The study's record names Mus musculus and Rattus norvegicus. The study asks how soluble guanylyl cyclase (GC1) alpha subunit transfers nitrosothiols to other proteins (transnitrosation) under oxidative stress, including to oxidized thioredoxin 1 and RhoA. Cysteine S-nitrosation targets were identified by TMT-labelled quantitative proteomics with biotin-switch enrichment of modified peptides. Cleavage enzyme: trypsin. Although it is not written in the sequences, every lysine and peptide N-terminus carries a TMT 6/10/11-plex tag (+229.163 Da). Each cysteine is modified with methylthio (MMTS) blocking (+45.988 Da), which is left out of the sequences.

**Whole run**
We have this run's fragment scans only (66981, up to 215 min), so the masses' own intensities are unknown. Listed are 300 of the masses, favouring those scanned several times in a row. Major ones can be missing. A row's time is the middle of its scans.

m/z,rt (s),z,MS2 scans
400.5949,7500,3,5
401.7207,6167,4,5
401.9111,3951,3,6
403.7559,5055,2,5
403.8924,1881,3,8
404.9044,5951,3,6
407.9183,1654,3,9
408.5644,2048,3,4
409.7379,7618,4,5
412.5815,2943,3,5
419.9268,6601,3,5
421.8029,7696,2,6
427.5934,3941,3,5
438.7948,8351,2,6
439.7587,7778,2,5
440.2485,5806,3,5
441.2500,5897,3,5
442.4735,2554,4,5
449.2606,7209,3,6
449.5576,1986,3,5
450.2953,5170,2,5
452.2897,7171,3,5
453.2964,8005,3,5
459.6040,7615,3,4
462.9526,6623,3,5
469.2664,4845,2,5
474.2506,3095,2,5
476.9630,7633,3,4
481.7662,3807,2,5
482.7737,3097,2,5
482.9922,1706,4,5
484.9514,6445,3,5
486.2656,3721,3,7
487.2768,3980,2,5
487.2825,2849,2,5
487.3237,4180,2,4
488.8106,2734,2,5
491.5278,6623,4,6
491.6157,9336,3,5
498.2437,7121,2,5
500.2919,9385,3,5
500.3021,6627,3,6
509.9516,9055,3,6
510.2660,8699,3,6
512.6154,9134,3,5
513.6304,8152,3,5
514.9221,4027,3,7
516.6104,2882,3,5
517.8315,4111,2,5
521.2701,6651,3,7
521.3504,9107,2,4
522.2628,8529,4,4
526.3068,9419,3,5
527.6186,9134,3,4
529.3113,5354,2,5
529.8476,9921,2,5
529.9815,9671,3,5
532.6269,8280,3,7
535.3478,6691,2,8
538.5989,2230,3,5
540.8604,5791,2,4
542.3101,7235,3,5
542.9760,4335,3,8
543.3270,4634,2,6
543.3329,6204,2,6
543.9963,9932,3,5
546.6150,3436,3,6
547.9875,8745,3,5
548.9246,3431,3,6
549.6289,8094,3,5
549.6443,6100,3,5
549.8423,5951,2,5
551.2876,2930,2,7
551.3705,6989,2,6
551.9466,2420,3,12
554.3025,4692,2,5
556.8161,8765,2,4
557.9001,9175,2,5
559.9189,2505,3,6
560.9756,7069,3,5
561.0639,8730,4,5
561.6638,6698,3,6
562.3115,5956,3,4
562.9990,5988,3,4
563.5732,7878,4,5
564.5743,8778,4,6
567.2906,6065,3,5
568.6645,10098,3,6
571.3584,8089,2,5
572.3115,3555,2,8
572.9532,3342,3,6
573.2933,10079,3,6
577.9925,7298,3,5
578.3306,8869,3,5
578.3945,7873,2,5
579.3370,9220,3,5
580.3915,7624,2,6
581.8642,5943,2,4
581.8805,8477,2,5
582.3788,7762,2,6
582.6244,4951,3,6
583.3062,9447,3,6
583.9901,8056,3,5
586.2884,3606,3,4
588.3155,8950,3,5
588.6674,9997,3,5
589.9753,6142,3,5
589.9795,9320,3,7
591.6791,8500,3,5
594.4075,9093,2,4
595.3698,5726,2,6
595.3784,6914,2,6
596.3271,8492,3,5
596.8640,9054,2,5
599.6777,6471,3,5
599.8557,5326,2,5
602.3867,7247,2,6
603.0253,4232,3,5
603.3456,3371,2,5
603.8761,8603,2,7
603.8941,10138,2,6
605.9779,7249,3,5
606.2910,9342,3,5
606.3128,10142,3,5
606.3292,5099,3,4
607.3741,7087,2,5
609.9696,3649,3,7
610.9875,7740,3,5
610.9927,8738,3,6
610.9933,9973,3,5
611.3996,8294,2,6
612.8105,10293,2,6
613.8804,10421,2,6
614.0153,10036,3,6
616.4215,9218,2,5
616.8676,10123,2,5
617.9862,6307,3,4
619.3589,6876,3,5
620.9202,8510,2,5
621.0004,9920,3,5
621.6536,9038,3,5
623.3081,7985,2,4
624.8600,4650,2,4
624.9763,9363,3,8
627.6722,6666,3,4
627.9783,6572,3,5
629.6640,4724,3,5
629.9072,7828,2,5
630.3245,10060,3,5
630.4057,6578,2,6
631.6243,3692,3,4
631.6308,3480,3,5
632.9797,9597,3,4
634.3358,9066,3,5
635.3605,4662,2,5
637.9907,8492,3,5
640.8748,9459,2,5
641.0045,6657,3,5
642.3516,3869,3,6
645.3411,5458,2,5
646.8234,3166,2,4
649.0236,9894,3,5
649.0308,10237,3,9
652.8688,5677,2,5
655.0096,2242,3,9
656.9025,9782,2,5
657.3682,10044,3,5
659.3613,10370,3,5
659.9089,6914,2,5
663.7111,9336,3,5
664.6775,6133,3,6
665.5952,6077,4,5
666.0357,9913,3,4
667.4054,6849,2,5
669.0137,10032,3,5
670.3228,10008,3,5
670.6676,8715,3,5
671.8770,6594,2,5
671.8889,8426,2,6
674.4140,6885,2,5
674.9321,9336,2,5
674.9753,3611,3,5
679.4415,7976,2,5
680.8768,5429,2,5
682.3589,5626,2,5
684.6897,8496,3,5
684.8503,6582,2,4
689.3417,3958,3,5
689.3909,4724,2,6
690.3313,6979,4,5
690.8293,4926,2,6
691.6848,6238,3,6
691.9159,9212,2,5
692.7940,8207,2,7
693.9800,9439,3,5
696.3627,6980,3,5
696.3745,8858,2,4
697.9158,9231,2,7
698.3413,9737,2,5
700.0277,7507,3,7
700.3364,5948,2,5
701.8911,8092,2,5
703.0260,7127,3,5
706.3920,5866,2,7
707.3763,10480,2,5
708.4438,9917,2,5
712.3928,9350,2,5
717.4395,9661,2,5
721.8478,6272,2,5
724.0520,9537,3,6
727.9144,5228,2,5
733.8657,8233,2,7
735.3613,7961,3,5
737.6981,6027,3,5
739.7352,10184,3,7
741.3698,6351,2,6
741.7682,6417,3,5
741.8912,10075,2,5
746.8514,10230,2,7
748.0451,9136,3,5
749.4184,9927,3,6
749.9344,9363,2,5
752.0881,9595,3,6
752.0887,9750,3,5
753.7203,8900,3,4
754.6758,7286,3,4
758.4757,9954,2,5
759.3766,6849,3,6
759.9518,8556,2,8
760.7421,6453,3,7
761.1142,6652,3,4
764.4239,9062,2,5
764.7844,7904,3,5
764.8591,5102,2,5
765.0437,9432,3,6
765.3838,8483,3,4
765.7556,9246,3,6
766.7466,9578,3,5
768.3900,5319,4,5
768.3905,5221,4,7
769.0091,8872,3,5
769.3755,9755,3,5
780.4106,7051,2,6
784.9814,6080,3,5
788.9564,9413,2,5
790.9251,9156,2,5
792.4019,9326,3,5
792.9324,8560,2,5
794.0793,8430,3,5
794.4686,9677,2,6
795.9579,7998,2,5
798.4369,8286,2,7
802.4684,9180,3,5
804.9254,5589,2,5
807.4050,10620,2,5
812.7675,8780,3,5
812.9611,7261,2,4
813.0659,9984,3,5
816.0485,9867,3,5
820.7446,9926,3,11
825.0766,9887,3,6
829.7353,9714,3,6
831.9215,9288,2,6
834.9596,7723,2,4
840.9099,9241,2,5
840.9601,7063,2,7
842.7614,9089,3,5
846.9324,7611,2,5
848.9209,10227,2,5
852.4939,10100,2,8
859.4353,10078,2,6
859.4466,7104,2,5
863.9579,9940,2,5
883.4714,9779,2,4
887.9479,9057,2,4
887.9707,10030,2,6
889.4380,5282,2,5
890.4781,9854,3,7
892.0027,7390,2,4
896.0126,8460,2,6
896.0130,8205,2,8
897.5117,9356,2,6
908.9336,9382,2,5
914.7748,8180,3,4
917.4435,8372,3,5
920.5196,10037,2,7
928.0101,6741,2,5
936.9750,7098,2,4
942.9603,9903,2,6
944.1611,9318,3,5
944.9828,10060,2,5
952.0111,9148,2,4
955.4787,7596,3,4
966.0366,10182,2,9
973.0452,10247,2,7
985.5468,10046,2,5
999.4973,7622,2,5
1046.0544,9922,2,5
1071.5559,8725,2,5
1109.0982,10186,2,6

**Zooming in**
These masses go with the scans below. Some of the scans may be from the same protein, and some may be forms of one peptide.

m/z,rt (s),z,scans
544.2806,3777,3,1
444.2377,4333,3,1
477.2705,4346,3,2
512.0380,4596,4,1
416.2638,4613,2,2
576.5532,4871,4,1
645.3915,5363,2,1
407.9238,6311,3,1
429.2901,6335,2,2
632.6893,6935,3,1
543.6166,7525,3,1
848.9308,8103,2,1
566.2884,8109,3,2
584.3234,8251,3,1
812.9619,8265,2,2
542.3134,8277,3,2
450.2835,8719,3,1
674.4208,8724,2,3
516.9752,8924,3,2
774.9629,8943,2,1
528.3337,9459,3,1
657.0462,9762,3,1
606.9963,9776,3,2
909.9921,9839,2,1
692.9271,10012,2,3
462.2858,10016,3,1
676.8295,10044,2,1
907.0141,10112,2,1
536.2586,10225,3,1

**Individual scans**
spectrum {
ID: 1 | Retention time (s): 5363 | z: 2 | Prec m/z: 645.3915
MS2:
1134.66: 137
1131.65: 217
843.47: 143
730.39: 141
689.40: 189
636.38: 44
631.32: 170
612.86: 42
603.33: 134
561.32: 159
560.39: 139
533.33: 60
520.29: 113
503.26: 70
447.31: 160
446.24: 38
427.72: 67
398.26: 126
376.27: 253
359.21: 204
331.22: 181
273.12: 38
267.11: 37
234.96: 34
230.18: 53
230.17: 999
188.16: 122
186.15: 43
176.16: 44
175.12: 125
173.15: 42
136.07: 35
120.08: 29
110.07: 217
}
Peak labels:
376.27 y1
447.31 y2
560.39 y3
359.21 b1
446.24 b2
503.26 b3
631.32 b4
730.39 b5
843.47 b6
331.22 a1
603.33 a4
636.38 p-H2O^2+
273.12 int SGQ
230.17 cleaved tag
Putative IDs: {"ESGQVLAK": 0.99}
From: Protein-glutamine gamma-glutamyltransferase K (Tgm1, P23606, Rattus norvegicus)

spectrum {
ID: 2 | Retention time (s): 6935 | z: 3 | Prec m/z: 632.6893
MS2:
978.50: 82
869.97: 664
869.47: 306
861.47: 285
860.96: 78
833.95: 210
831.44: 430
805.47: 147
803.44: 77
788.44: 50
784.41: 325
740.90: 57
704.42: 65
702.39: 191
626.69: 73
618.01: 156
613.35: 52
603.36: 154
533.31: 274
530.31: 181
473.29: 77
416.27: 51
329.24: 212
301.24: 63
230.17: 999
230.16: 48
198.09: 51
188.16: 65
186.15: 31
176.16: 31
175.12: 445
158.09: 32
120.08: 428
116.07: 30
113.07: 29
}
Peak labels:
175.12 y1
704.42 y4
805.47 y5
533.31 y7^2+
740.90 y12^2+
784.41 y13^2+
329.24 b1
416.27 b2
473.29 b3
530.31 b4
702.39 b6
831.44 b7
978.50 b8
861.47 b13^2+
158.09 y1-NH3
788.44 y5-NH3
613.35 b5-H2O
301.24 a1
803.44 a7
626.69 p-H2O^3+
120.08 immonium F
230.17 cleaved tag
Putative IDs: {"VSGGTAEFITGKDR": 0.99}
From: von Willebrand factor A domain-containing protein 5A (Vwa5a, Q75WE7, Rattus norvegicus)

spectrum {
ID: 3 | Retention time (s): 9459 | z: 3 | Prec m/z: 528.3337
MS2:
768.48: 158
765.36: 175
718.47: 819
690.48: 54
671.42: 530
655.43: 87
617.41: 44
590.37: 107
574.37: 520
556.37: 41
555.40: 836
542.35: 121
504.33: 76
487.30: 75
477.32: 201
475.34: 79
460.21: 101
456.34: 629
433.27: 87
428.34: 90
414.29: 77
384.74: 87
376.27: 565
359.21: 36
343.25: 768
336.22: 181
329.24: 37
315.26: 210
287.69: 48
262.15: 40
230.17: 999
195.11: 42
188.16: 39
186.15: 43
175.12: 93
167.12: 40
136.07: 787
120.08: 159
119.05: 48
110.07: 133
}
Peak labels:
376.27 y1
477.32 y2
574.37 y3
287.69 y3^2+
671.42 y4
336.22 y4^2+
768.48 y5
384.74 y5^2+
433.27 y6^2+
343.25 b1
456.34 b2
555.40 b3
718.47 b4
556.37 y3-H2O
315.26 a1
428.34 a2
167.12 int PP-CO
195.11 int PP
136.07 immonium Y
230.17 cleaved tag
Putative IDs: {"LIVYPPPPTK": 0.99}
From: Sentrin-specific protease 7 (Senp7, D3ZF42, Rattus norvegicus)

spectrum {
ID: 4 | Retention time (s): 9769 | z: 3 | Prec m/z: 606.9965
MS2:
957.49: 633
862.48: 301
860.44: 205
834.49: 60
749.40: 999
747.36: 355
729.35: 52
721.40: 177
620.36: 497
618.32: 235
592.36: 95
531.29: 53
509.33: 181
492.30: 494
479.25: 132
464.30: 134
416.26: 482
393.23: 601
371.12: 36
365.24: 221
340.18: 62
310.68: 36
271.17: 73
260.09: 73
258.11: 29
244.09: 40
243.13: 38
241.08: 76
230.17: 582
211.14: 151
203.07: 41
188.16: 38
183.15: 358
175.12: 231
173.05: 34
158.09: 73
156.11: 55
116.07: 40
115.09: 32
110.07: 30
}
Peak labels:
175.12 y1
416.26 y4
531.29 y5
618.32 y6
747.36 y7
860.44 y8
957.49 y9
479.25 y9^2+
393.23 b1
492.30 b2
620.36 b3
749.40 b4
862.48 b5
158.09 y1-NH3
271.17 y2-NH3
729.35 y7-H2O
365.24 a1
464.30 a2
592.36 a3
721.40 a4
834.49 a5
173.05 int DG
183.15 int LP-CO
203.07 int SD
211.14 int LP
243.13 int EL
244.09 int DGA
258.11 int QE
260.09 int SDG
340.18 int ELP
230.17 cleaved tag
Putative IDs: {"YVQELPLESDGALR": 0.99}
From: von Willebrand factor A domain-containing protein 5A (Vwa5a, Q75WE7, Rattus norvegicus)

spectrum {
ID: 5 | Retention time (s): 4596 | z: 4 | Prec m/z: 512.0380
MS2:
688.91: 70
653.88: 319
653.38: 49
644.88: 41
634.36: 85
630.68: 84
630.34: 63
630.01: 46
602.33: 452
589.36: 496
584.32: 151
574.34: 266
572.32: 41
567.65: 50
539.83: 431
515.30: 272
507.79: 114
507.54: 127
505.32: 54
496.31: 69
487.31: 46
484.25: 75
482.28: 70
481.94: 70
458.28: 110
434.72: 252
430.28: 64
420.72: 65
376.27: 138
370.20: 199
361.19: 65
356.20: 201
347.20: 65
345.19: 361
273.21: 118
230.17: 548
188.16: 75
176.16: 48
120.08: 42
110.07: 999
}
Peak labels:
376.27 y1
505.32 y2
634.36 y3
496.31 y4^2+
539.83 y5^2+
589.36 y6^2+
653.88 y7^2+
481.94 y8^3+
567.65 y11^3+
345.19 b1
458.28 b2
515.30 b3
602.33 b4
370.20 b5^2+
434.72 b6^2+
484.25 b7^2+
644.88 y7-H2O^2+
584.32 b4-H2O
361.19 b5-H2O^2+
430.28 a2
487.31 a3
574.34 a4
507.54 p-H2O^4+
507.79 p-NH3^4+
110.07 immonium H
230.17 cleaved tag
482.28 y8^3+ iso1
Putative IDs: {"DLGSHEVSKEEK": 0.99}
From: von Willebrand factor A domain-containing protein 5A (Vwa5a, Q75WE7, Rattus norvegicus)

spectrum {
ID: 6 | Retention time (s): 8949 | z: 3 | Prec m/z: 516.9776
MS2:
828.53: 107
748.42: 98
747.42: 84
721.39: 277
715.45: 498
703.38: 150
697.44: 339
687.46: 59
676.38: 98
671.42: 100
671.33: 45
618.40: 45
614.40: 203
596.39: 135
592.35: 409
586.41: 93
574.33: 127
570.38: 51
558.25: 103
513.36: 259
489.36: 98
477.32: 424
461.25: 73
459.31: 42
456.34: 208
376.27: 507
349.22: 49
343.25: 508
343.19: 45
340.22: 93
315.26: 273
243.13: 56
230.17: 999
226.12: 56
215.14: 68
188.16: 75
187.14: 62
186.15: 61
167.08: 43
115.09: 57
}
Peak labels:
376.27 y1
477.32 y2
592.35 y3
721.39 y4
343.25 b1
456.34 b2
513.36 b3
614.40 b4
715.45 b5
828.53 b6
459.31 y2-H2O
574.33 y3-H2O
703.38 y4-H2O
596.39 b4-H2O
697.44 b5-H2O
315.26 a1
586.41 a4
687.46 a5
187.14 int TL-CO
215.14 int TL
243.13 int LE
230.17 cleaved tag
Putative IDs: {"ILGTTLEDTK": 0.99}
From: von Willebrand factor A domain-containing protein 5A (Vwa5a, Q75WE7, Rattus norvegicus)

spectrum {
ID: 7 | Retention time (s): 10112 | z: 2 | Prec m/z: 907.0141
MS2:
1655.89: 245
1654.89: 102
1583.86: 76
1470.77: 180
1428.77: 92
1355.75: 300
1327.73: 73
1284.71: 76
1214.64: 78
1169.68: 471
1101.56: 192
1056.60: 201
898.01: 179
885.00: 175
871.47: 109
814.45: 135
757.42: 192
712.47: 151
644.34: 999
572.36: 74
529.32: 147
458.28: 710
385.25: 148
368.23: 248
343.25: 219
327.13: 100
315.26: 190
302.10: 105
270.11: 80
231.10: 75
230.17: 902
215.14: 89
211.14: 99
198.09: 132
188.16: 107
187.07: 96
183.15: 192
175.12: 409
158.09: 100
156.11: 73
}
Peak labels:
175.12 y1
385.25 y3
712.47 y6
1056.60 y10
1169.68 y11
1284.71 y12
1355.75 y13
1470.77 y14
343.25 b1
458.28 b2
529.32 b3
644.34 b4
757.42 b5
814.45 b6
871.47 b7
1101.56 b9
1214.64 b10
1327.73 b11
1428.77 b12
158.09 y1-NH3
368.23 y3-NH3
315.26 a1
898.01 p-H2O^2+
183.15 int PL-CO
187.07 int DA
211.14 int PL
215.14 int LT
231.10 int TE
302.10 int DAD
230.17 cleaved tag
Putative IDs: {"LDADLGGTEILTPLR": 0.99}
From: von Willebrand factor A domain-containing protein 5A (Vwa5a, Q75WE7, Rattus norvegicus)

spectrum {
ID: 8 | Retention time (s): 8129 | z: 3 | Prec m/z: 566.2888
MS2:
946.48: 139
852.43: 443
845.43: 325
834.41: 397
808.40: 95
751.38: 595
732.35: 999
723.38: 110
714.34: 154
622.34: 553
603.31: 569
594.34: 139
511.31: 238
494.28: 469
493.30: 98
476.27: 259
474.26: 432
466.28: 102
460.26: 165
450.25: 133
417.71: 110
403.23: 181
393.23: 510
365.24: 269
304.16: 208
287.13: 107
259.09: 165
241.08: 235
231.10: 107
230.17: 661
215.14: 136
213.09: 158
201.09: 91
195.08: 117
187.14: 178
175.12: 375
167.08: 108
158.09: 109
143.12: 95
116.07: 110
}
Peak labels:
175.12 y1
304.16 y2
403.23 y3
474.26 y4
603.31 y5
732.35 y6
845.43 y7
946.48 y8
393.23 b1
494.28 b2
622.34 b3
751.38 b4
852.43 b5
158.09 y1-NH3
287.13 y2-NH3
714.34 y6-H2O
476.27 b2-H2O
834.41 b5-H2O
365.24 a1
466.28 a2
594.34 a3
723.38 a4
187.14 int TI-CO
201.09 int EA
213.09 int ET-H2O
215.14 int TI
231.10 int ET
241.08 int EE-H2O
259.09 int EE
230.17 cleaved tag
Putative IDs: {"YTQETIEEAVER": 0.99}
From: von Willebrand factor A domain-containing protein 5A (Vwa5a, Q75WE7, Rattus norvegicus)

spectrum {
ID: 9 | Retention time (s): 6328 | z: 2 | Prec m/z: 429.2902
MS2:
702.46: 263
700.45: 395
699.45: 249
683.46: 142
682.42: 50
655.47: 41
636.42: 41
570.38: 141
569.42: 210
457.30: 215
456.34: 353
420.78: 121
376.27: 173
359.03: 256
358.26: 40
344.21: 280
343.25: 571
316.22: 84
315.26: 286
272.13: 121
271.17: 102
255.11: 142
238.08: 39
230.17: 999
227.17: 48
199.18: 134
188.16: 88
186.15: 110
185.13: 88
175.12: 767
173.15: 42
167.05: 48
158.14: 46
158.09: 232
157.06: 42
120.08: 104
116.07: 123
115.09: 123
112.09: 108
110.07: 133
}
Peak labels: nothing assigned
Putative IDs: no peptide assigned

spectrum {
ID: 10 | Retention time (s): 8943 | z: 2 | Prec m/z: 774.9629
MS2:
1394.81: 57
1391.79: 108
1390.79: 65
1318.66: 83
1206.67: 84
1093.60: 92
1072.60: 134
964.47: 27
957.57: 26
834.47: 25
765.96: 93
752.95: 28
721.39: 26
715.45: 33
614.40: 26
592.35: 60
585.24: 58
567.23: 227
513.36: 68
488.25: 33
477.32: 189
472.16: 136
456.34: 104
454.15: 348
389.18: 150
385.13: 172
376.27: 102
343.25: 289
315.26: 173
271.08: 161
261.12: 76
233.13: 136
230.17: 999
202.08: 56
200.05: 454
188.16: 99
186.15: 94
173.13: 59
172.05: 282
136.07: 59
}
Same neutral mass as scan 6, at another charge and at about the same time. Recurring here: scan 6's b2, b3, b4, b5, y1, y2, y3 and y4.
Peak labels:
376.27 y1
477.32 y2
592.35 y3
721.39 y4
834.47 y5
1093.60 y8
1206.67 y9
343.25 b1
456.34 b2
513.36 b3
614.40 b4
715.45 b5
957.57 b7
1072.60 b8
315.26 a1
765.96 p-H2O^2+
230.17 cleaved tag
Putative IDs: {"ILGTTLEDTK": 0.99}
From: von Willebrand factor A domain-containing protein 5A (Vwa5a, Q75WE7, Rattus norvegicus)

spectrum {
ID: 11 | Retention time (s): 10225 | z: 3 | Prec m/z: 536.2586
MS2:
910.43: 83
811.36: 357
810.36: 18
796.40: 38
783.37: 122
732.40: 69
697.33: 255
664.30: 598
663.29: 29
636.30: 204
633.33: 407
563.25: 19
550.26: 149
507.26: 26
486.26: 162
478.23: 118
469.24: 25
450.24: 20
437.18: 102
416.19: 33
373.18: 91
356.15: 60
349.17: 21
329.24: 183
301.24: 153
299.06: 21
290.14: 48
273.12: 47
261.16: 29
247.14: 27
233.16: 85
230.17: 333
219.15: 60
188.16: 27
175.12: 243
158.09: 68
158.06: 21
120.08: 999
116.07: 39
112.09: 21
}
Peak labels:
175.12 y1
290.14 y2
437.18 y3
550.26 y4
697.33 y5
349.17 y5^2+
796.40 y6
329.24 b1
478.23 b2
664.30 b4
811.36 b5
910.43 b6
158.09 y1-NH3
273.12 y2-NH3
373.18 y3-CH4SO
486.26 y4-CH4SO
633.33 y5-CH4SO
732.40 y6-CH4SO
301.24 a1
450.24 a2
507.26 a3
636.30 a4
783.37 a5
219.15 int FV-CO
233.16 int FL-CO
247.14 int FV
261.16 int FL
112.09 immonium R-NH3
120.08 immonium F
230.17 cleaved tag
Putative IDs: {"VCGEFVFLM[Oxidation]DR": 0.99}
From: von Willebrand factor A domain-containing protein 5A (Vwa5a, Q75WE7, Rattus norvegicus)

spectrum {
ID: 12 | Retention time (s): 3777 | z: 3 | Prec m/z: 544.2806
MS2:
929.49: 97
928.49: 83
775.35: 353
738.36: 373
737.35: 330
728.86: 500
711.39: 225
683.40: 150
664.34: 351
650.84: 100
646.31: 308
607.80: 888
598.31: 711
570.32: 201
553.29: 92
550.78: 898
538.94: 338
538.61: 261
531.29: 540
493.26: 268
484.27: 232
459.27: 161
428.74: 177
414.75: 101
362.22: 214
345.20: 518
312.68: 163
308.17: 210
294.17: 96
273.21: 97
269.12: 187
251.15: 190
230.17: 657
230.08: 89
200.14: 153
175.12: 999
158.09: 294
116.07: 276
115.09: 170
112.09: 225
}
Peak labels:
175.12 y1
531.29 y4
646.31 y5
775.35 y6
345.20 b1
251.15 b2^2+
308.17 b3^2+
428.74 b5^2+
493.26 b6^2+
550.78 b7^2+
607.80 b8^2+
664.34 b9^2+
728.86 b10^2+
158.09 y1-NH3
484.27 b2-NH3
598.31 b3-NH3
711.39 b4-NH3
538.61 p-NH3^3+
230.08 int DN
112.09 immonium R-NH3
230.17 cleaved tag
538.94 p-NH3^3+ iso1
Putative IDs: {"DRNLQEDNLER": 0.99}
From: Transmembrane emp24 domain-containing protein 1 (Tmed1, Q5BK85, Rattus norvegicus)

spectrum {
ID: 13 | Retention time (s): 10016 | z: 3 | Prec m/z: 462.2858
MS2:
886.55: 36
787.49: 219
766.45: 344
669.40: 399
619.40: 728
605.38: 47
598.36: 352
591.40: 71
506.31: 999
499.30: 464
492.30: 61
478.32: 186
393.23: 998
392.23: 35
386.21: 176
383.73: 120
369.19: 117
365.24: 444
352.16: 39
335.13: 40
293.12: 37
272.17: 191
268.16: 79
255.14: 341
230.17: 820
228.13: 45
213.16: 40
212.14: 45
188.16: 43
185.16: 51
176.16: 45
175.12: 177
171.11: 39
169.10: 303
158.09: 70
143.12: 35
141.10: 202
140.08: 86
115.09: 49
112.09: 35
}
Peak labels:
175.12 y1
272.17 y2
386.21 y3
499.30 y4
598.36 y5
669.40 y6
766.45 y7
383.73 y7^2+
393.23 b1
506.31 b2
619.40 b3
787.49 b5
886.55 b6
158.09 y1-NH3
255.14 y2-NH3
369.19 y3-NH3
365.24 a1
478.32 a2
591.40 a3
141.10 int PA-CO
143.12 int AV-CO
169.10 int PA
171.11 int AV
185.16 int VL-CO
213.16 int VL
228.13 int LN
268.16 int PAV
112.09 immonium R-NH3
230.17 cleaved tag
Putative IDs: {"YLLPAVLNPR": 0.99}
From: von Willebrand factor A domain-containing protein 5A (Vwa5a, Q75WE7, Rattus norvegicus)

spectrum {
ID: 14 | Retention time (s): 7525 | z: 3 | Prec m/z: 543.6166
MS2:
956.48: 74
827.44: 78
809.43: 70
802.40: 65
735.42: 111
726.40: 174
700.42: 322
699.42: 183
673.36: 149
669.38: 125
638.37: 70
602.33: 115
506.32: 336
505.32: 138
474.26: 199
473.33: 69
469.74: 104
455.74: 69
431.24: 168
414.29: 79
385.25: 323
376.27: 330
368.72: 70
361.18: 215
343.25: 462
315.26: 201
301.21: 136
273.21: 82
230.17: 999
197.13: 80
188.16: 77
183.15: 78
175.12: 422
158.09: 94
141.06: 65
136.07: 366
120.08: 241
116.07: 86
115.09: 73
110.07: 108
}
Peak labels:
175.12 y1
361.18 y3
474.26 y4
602.33 y5
673.36 y6
802.40 y7
343.25 b1
506.32 b2
669.38 b3
726.40 b4
827.44 b5
956.48 b6
158.09 y1-NH3
809.43 b5-H2O
315.26 a1
136.07 immonium Y
230.17 cleaved tag
Putative IDs: {"IYYGTEAQIGER": 0.99}
From: Protein-glutamine gamma-glutamyltransferase K (Tgm1, P23606, Rattus norvegicus)

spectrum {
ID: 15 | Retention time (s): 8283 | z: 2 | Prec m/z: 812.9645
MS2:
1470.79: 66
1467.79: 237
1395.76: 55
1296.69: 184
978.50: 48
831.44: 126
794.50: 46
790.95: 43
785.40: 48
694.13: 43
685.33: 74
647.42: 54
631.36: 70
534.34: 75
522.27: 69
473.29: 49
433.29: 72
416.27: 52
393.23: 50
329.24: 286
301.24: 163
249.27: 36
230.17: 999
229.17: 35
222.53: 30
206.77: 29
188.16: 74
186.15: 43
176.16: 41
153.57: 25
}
Relative to scan 2, this peptide measures about 271.13 Da lighter. The peaks in common include scan 2's b1, b2, b3, b7 and b8. Moved by the same mass: scan 2's y4 to 433.29 (y2 here), y5 to 534.34 (y3 here).
Peak labels:
433.29 y2
534.34 y3
647.42 y4
794.50 y5
1296.69 y11
329.24 b1
416.27 b2
473.29 b3
631.36 b5
831.44 b7
978.50 b8
301.24 a1
230.17 cleaved tag
Putative IDs: {"VSGGTAEFITGK": 0.99}
From: von Willebrand factor A domain-containing protein 5A (Vwa5a, Q75WE7, Rattus norvegicus)

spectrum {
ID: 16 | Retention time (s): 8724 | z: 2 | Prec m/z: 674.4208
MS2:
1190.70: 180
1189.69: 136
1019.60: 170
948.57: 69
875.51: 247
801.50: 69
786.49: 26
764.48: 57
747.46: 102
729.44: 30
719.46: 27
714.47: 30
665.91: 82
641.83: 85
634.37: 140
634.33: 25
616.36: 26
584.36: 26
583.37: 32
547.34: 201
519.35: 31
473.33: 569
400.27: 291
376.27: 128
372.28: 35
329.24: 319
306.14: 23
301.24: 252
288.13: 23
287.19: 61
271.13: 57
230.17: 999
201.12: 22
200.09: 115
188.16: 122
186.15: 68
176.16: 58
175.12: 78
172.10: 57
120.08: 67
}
Peak labels:
376.27 y1
473.33 y2
714.47 y4
801.50 y5
948.57 y6
1019.60 y7
329.24 b1
400.27 b2
547.34 b3
634.37 b4
747.46 b5
875.51 b6
583.37 y3-H2O
584.36 y3-NH3
616.36 b4-H2O
729.44 b5-H2O
301.24 a1
372.28 a2
519.35 a3
719.46 a5
665.91 p-NH3^2+
201.12 int SL
288.13 int AFS-H2O
306.14 int AFS
120.08 immonium F
230.17 cleaved tag
Putative IDs: {"VAFSLQPK": 0.99}
From: von Willebrand factor A domain-containing protein 5A (Vwa5a, Q75WE7, Rattus norvegicus)

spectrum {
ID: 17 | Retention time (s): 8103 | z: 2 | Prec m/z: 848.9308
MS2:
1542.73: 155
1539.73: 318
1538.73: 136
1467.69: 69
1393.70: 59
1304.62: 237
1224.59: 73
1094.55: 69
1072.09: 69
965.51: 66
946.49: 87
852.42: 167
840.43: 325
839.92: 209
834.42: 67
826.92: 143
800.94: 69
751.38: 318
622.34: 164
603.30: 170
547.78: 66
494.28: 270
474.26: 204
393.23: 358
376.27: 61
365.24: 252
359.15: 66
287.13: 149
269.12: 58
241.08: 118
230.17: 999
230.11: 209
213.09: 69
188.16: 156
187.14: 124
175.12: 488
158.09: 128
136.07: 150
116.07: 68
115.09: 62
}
Same neutral mass as scan 8, at another charge and at about the same time. Recurring here: scan 8's b1, b2, b3, b4, b5, y1, y4 and y5.
Peak labels:
175.12 y1
474.26 y4
603.30 y5
1304.62 y11
393.23 b1
494.28 b2
622.34 b3
751.38 b4
852.42 b5
965.51 b6
1094.55 b7
1393.70 b10
158.09 y1-NH3
287.13 y2-NH3
834.42 b5-H2O
365.24 a1
839.92 p-H2O^2+
230.11 int TQ
359.15 int TQE
136.07 immonium Y
230.17 cleaved tag
840.43 p-H2O^2+ iso1
Putative IDs: {"YTQETIEEAVER": 0.99}
From: von Willebrand factor A domain-containing protein 5A (Vwa5a, Q75WE7, Rattus norvegicus)

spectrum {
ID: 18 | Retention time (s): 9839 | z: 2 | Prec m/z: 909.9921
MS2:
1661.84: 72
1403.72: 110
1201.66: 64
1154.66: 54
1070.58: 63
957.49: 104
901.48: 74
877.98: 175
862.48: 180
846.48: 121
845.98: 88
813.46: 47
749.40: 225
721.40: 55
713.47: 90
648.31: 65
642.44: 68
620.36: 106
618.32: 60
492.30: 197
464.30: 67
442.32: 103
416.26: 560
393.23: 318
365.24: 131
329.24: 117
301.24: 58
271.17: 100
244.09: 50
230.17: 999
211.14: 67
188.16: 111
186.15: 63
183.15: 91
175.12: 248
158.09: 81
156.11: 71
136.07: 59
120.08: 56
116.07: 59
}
The same neutral mass as scan 4, in a different charge state. Recurring here: that scan's b2, b3, b4, b5, y1, y4, y6 and y9.
Peak labels:
175.12 y1
416.26 y4
618.32 y6
957.49 y9
1070.58 y10
393.23 b1
492.30 b2
620.36 b3
749.40 b4
862.48 b5
1201.66 b8
1403.72 b10
158.09 y1-NH3
271.17 y2-NH3
365.24 a1
464.30 a2
721.40 a4
901.48 p-NH3^2+
183.15 int LP-CO
211.14 int LP
244.09 int DGA
136.07 immonium Y
230.17 cleaved tag
Putative IDs: {"YVQELPLESDGALR": 0.99}
From: von Willebrand factor A domain-containing protein 5A (Vwa5a, Q75WE7, Rattus norvegicus)

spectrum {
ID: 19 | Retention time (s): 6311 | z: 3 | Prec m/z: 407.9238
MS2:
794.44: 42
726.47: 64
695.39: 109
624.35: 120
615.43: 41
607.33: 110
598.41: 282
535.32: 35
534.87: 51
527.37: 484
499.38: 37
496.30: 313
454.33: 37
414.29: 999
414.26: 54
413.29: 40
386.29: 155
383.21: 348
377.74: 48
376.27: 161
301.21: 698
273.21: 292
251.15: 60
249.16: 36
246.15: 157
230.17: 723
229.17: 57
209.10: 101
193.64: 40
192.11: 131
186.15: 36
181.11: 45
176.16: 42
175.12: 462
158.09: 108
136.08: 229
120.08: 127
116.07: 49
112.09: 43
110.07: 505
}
Peak labels:
175.12 y1
246.15 y2
383.21 y3
192.11 y3^2+
496.30 y4
624.35 y5
695.39 y6
301.21 b1
414.29 b2
527.37 b3
598.41 b4
726.47 b5
158.09 y1-NH3
607.33 y5-NH3
273.21 a1
386.29 a2
499.38 a3
181.11 int HA-CO
209.10 int HA
251.15 int LH
110.07 immonium H
112.09 immonium R-NH3
230.17 cleaved tag
Putative IDs: {"ALLAQLHAR": 0.99}
From: Lactosylceramide 4-alpha-galactosyltransferase (A4galt, Q9JI93, Rattus norvegicus)

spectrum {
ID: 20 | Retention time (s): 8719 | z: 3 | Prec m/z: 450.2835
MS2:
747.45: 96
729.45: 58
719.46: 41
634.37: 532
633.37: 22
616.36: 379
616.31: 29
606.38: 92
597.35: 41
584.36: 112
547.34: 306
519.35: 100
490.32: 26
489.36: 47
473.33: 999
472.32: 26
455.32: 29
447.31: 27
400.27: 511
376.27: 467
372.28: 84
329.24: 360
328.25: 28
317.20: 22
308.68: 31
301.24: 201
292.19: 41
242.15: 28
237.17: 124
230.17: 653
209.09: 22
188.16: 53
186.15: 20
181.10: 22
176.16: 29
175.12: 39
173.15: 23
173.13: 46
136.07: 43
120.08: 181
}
Peak labels:
376.27 y1
473.33 y2
237.17 y2^2+
329.24 b1
400.27 b2
547.34 b3
634.37 b4
747.45 b5
455.32 y2-H2O
584.36 y3-NH3
616.36 b4-H2O
729.45 b5-H2O
301.24 a1
372.28 a2
519.35 a3
606.38 a4
719.46 a5
242.15 int LQ
120.08 immonium F
230.17 cleaved tag
Putative IDs: {"VAFSLQPK picked at isotope +1": 0.99}
From: von Willebrand factor A domain-containing protein 5A (Vwa5a, Q75WE7, Rattus norvegicus)

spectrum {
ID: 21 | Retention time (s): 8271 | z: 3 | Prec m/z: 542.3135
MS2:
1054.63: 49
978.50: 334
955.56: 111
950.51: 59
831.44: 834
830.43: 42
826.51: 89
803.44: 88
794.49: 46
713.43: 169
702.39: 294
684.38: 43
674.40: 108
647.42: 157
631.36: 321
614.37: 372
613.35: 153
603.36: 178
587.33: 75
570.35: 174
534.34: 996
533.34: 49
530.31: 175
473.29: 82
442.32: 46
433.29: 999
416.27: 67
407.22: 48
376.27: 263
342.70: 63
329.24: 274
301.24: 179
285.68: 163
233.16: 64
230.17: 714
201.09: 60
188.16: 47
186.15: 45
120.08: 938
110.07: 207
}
The same neutral mass as scan 15, in a different charge state and at about the same time. Recurring here: scan 15's b3, b5, b7, b8, y2, y3, y4 and y5.
Peak labels:
376.27 y1
433.29 y2
534.34 y3
647.42 y4
794.49 y5
329.24 b1
416.27 b2
473.29 b3
530.31 b4
631.36 b5
702.39 b6
831.44 b7
978.50 b8
613.35 b5-H2O
684.38 b6-H2O
301.24 a1
603.36 a5
674.40 a6
803.44 a7
950.51 a8
201.09 int AE
120.08 immonium F
230.17 cleaved tag
Putative IDs: {"VSGGTAEFITGK": 0.99}
From: von Willebrand factor A domain-containing protein 5A (Vwa5a, Q75WE7, Rattus norvegicus)
Apparently also in the isolation window: VLGDVIEVHGK, charge 3, m/z 542.00; its peaks: b2 442.32, y3 570.35, b4 614.37, b5 713.43, b6 826.51, b7 955.56, b8 1054.63

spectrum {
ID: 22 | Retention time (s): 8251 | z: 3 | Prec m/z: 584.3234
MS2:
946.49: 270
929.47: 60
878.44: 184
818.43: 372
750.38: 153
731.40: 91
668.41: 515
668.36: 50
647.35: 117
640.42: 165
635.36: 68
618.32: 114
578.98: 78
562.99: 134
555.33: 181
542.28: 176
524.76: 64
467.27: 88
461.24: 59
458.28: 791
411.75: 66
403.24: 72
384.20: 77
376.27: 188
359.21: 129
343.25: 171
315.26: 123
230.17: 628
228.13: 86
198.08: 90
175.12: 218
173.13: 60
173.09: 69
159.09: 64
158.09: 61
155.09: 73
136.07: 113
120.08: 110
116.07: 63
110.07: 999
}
Peak labels:
175.12 y1
618.32 y5
731.40 y6
818.43 y7
946.49 y8
542.28 y9^2+
647.35 y11^2+
343.25 b1
458.28 b2
555.33 b3
668.41 b4
403.24 b5^2+
467.27 b6^2+
158.09 y1-NH3
929.47 y8-NH3
315.26 a1
640.42 a4
228.13 int LN
110.07 immonium H
230.17 cleaved tag
Putative IDs: {"LDPLHQSLNLSER": 0.99}
From: Sentrin-specific protease 7 (Senp7, D3ZF42, Rattus norvegicus)

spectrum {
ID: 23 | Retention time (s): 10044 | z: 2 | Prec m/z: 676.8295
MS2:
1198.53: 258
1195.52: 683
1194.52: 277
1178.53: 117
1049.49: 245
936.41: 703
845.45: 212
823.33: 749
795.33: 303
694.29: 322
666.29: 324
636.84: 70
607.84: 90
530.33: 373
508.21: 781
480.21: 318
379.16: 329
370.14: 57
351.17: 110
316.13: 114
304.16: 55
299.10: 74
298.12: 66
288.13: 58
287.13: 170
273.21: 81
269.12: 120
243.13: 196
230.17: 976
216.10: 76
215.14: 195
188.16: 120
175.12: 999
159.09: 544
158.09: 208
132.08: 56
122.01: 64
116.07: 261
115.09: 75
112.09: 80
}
Peak labels:
175.12 y1
304.16 y2
530.33 y4
845.45 y6
379.16 b1
508.21 b2
694.29 b3
823.33 b4
936.41 b5
1049.49 b6
1178.53 b7
158.09 y1-NH3
287.13 y2-NH3
351.17 a1
480.21 a2
666.29 a3
795.33 a4
215.14 int EL-CO
243.13 int EL
288.13 int EW-CO
298.12 int EW-H2O
316.13 int EW
112.09 immonium R-NH3
159.09 immonium W
230.17 cleaved tag
Putative IDs: {"CEWELLER": 0.99}
From: von Willebrand factor A domain-containing protein 5A (Vwa5a, Q75WE7, Rattus norvegicus)

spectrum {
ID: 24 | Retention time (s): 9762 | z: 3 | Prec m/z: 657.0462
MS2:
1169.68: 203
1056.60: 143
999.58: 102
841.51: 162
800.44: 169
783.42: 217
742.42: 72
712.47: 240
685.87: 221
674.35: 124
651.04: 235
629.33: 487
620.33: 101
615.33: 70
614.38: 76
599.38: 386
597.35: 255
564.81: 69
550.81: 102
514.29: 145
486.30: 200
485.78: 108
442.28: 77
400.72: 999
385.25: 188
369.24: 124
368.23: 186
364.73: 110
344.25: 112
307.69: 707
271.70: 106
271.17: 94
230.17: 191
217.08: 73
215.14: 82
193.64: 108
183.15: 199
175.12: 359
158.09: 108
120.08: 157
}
Compared with scan 7, the neutral mass is about 156.10 Da heavier. The peaks in common include scan 7's y1, y3, y6, y10 and y11. Shifted by that mass: that scan's b2 to 614.38 (b3 here), b4 to 800.44 (b5 here).
Peak labels:
175.12 y1
385.25 y3
486.30 y4
599.38 y5
712.47 y6
841.51 y7
999.58 y9
1056.60 y10
1169.68 y11
193.64 b1^2+
614.38 b3
307.69 b3^2+
800.44 b5
400.72 b5^2+
485.78 b7^2+
514.29 b8^2+
564.81 b9^2+
629.33 b10^2+
685.87 b11^2+
742.42 b12^2+
158.09 y1-NH3
271.17 y2-NH3
368.23 y3-NH3
597.35 b3-NH3
783.42 b5-NH3
620.33 b10-H2O^2+
651.04 p-H2O^3+
215.14 int LT
230.17 cleaved tag
Putative IDs: {"RLDADLGGTEILTPLR": 0.99}
From: von Willebrand factor A domain-containing protein 5A (Vwa5a, Q75WE7, Rattus norvegicus)

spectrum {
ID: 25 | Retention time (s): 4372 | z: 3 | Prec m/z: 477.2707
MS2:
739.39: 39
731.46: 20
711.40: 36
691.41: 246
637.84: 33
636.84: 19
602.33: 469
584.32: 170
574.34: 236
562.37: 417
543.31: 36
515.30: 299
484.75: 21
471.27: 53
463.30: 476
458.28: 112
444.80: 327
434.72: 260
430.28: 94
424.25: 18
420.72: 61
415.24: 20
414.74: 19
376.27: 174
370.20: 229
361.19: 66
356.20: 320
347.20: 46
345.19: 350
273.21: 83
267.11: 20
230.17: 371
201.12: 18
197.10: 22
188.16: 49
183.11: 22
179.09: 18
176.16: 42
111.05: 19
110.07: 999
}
Relative to scan 5, the neutral mass is about 615.33 Da lighter. Recurring here: scan 5's b1, b2, b3, b4, b5^2+, b6^2+ and y1.
Peak labels:
376.27 y1
463.30 y2
562.37 y3
691.41 y4
414.74 y5^2+
543.31 y8^2+
345.19 b1
458.28 b2
515.30 b3
602.33 b4
739.39 b5
370.20 b5^2+
434.72 b6^2+
584.32 b4-H2O
361.19 b5-H2O^2+
430.28 a2
574.34 a4
711.40 a5
471.27 p-H2O^3+
267.11 int HE
110.07 immonium H
230.17 cleaved tag
415.24 y5^2+ iso1
Putative IDs: {"DLGSHEVSK": 0.99}
From: von Willebrand factor A domain-containing protein 5A (Vwa5a, Q75WE7, Rattus norvegicus)

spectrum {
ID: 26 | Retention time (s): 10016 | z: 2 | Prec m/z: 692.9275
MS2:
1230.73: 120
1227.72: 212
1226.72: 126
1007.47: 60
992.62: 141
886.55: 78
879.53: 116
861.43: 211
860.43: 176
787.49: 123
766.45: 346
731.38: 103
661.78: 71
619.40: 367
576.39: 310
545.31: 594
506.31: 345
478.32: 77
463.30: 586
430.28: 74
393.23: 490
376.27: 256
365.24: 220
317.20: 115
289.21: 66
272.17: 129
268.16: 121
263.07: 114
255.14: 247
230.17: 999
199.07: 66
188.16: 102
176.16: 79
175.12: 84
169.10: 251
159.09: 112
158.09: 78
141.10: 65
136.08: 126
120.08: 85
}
Same neutral mass as scan 13, at another charge and at about the same time. Shared peaks include that scan's b1, b2, b3, b5, b6, y1, y2 and y7.
Peak labels:
175.12 y1
272.17 y2
766.45 y7
879.53 y8
992.62 y9
393.23 b1
506.31 b2
619.40 b3
787.49 b5
886.55 b6
158.09 y1-NH3
255.14 y2-NH3
365.24 a1
478.32 a2
268.16 int PAV
136.08 immonium Y
230.17 cleaved tag
Putative IDs: {"YLLPAVLNPR": 0.99}
From: von Willebrand factor A domain-containing protein 5A (Vwa5a, Q75WE7, Rattus norvegicus)

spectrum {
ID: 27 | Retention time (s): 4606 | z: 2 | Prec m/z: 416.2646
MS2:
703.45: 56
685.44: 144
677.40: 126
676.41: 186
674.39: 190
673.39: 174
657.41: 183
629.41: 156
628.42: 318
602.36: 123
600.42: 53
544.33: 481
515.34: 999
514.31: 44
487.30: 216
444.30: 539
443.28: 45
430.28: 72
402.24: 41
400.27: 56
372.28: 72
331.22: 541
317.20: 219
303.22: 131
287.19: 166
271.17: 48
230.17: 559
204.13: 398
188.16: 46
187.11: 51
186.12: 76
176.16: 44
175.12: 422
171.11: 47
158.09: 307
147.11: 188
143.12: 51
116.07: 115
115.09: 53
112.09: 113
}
Peak labels: nothing assigned
Putative IDs: no reliable match

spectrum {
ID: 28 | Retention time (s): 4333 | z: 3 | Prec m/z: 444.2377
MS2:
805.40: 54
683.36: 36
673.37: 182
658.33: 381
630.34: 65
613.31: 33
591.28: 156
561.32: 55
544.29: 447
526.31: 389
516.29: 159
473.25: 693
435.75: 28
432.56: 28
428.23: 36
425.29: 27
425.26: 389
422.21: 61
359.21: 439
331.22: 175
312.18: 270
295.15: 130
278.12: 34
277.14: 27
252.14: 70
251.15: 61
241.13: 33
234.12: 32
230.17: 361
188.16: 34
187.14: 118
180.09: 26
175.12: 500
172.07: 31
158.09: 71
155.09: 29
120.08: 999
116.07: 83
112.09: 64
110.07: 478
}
Peak labels:
175.12 y1
312.18 y2
425.26 y3
526.31 y4
673.37 y5
359.21 b1
473.25 b2
544.29 b3
658.33 b4
805.40 b5
158.09 y1-NH3
295.15 y2-NH3
331.22 a1
516.29 a3
630.34 a4
251.15 int IH
110.07 immonium H
112.09 immonium R-NH3
120.08 immonium F
230.17 cleaved tag
Putative IDs: {"ENANFTIHR": 0.99}
From: von Willebrand factor A domain-containing protein 5A (Vwa5a, Q75WE7, Rattus norvegicus)

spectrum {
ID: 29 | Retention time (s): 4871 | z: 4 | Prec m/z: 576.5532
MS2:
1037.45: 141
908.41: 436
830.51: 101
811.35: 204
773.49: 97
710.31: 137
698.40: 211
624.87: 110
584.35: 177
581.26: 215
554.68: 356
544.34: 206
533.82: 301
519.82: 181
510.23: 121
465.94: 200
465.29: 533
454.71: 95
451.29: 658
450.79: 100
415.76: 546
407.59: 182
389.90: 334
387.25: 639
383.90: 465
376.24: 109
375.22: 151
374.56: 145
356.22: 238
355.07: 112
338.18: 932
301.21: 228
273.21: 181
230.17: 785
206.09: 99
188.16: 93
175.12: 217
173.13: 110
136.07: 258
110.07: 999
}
Peak labels:
175.12 y1
338.18 y2
510.23 y4
581.26 y5
710.31 y6
811.35 y7
908.41 y8
454.71 y8^2+
1037.45 y9
773.49 b3
387.25 b3^2+
830.51 b4
415.76 b4^2+
465.29 b5^2+
533.82 b6^2+
356.22 b6^3+
584.35 b7^2+
389.90 b7^3+
698.40 b9^2+
465.94 b9^3+
624.87 b8-H2O^2+
110.07 immonium H
136.07 immonium Y
230.17 cleaved tag
Putative IDs: {"KADGVHTVEPTEAGDYR": 0.99}
From: Transmembrane emp24 domain-containing protein 1 (Tmed1, Q5BK85, Rattus norvegicus)

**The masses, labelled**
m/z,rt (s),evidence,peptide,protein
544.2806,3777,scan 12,DRNLQEDNLER,Tmed1
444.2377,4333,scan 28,ENANFTIHR,Vwa5a
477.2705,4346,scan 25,DLGSHEVSK,Vwa5a
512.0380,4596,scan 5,DLGSHEVSKEEK,Vwa5a
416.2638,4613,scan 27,unknown,-
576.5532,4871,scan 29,KADGVHTVEPTEAGDYR,Tmed1
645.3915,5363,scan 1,ESGQVLAK,Tgm1
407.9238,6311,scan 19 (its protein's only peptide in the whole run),ALLAQLHAR,A4galt (rests on one peptide)
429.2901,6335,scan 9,unknown,-
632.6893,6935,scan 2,VSGGTAEFITGKDR,Vwa5a
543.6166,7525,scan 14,IYYGTEAQIGER,Tgm1
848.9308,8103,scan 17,YTQETIEEAVER,Vwa5a
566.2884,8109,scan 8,YTQETIEEAVER,Vwa5a
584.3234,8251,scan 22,LDPLHQSLNLSER,Senp7
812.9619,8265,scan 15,VSGGTAEFITGK,Vwa5a
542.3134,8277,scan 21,VSGGTAEFITGK,Vwa5a
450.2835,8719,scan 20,VAFSLQPK picked at isotope +1,Vwa5a
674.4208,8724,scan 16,VAFSLQPK,Vwa5a
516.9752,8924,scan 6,ILGTTLEDTK,Vwa5a
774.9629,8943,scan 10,ILGTTLEDTK,Vwa5a
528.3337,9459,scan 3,LIVYPPPPTK,Senp7
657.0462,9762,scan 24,RLDADLGGTEILTPLR,Vwa5a
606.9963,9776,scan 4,YVQELPLESDGALR,Vwa5a
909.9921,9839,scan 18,YVQELPLESDGALR,Vwa5a
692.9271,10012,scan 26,YLLPAVLNPR,Vwa5a
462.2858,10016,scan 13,YLLPAVLNPR,Vwa5a
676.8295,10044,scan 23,CEWELLER,Vwa5a
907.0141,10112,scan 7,LDADLGGTEILTPLR,Vwa5a
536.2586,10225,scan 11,VCGEFVFLM[Oxidation]DR,Vwa5a

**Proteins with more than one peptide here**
- Scans 1 and 14: 2 peptides of Protein-glutamine gamma-glutamyltransferase K (Tgm1, P23606, Rattus norvegicus). These scans cover residues 283-294 and 683-690 of its 824 residues.
- Scans 2, 4, 5, 6, 7, 8, 10, 11, 13, 15, 16, 17, 18, 20, 21, 23, 24, 25, 26 and 28: 14 peptides of von Willebrand factor A domain-containing protein 5A (Vwa5a, Q75WE7, Rattus norvegicus). These scans cover residues 129-152, 278-288, 345-356, 359-374, 436-449, 531-547, 558-569, 713-722 and 753-760 of its 822 residues.
- Scans 3 and 22: 2 peptides of Sentrin-specific protease 7 (Senp7, D3ZF42, Rattus norvegicus). These scans cover residues 143-155 and 735-744 of its 1037 residues.
- Scans 12 and 29: 2 peptides of Transmembrane emp24 domain-containing protein 1 (Tmed1, Q5BK85, Rattus norvegicus). These scans cover residues 88-104 and 182-192 of its 227 residues.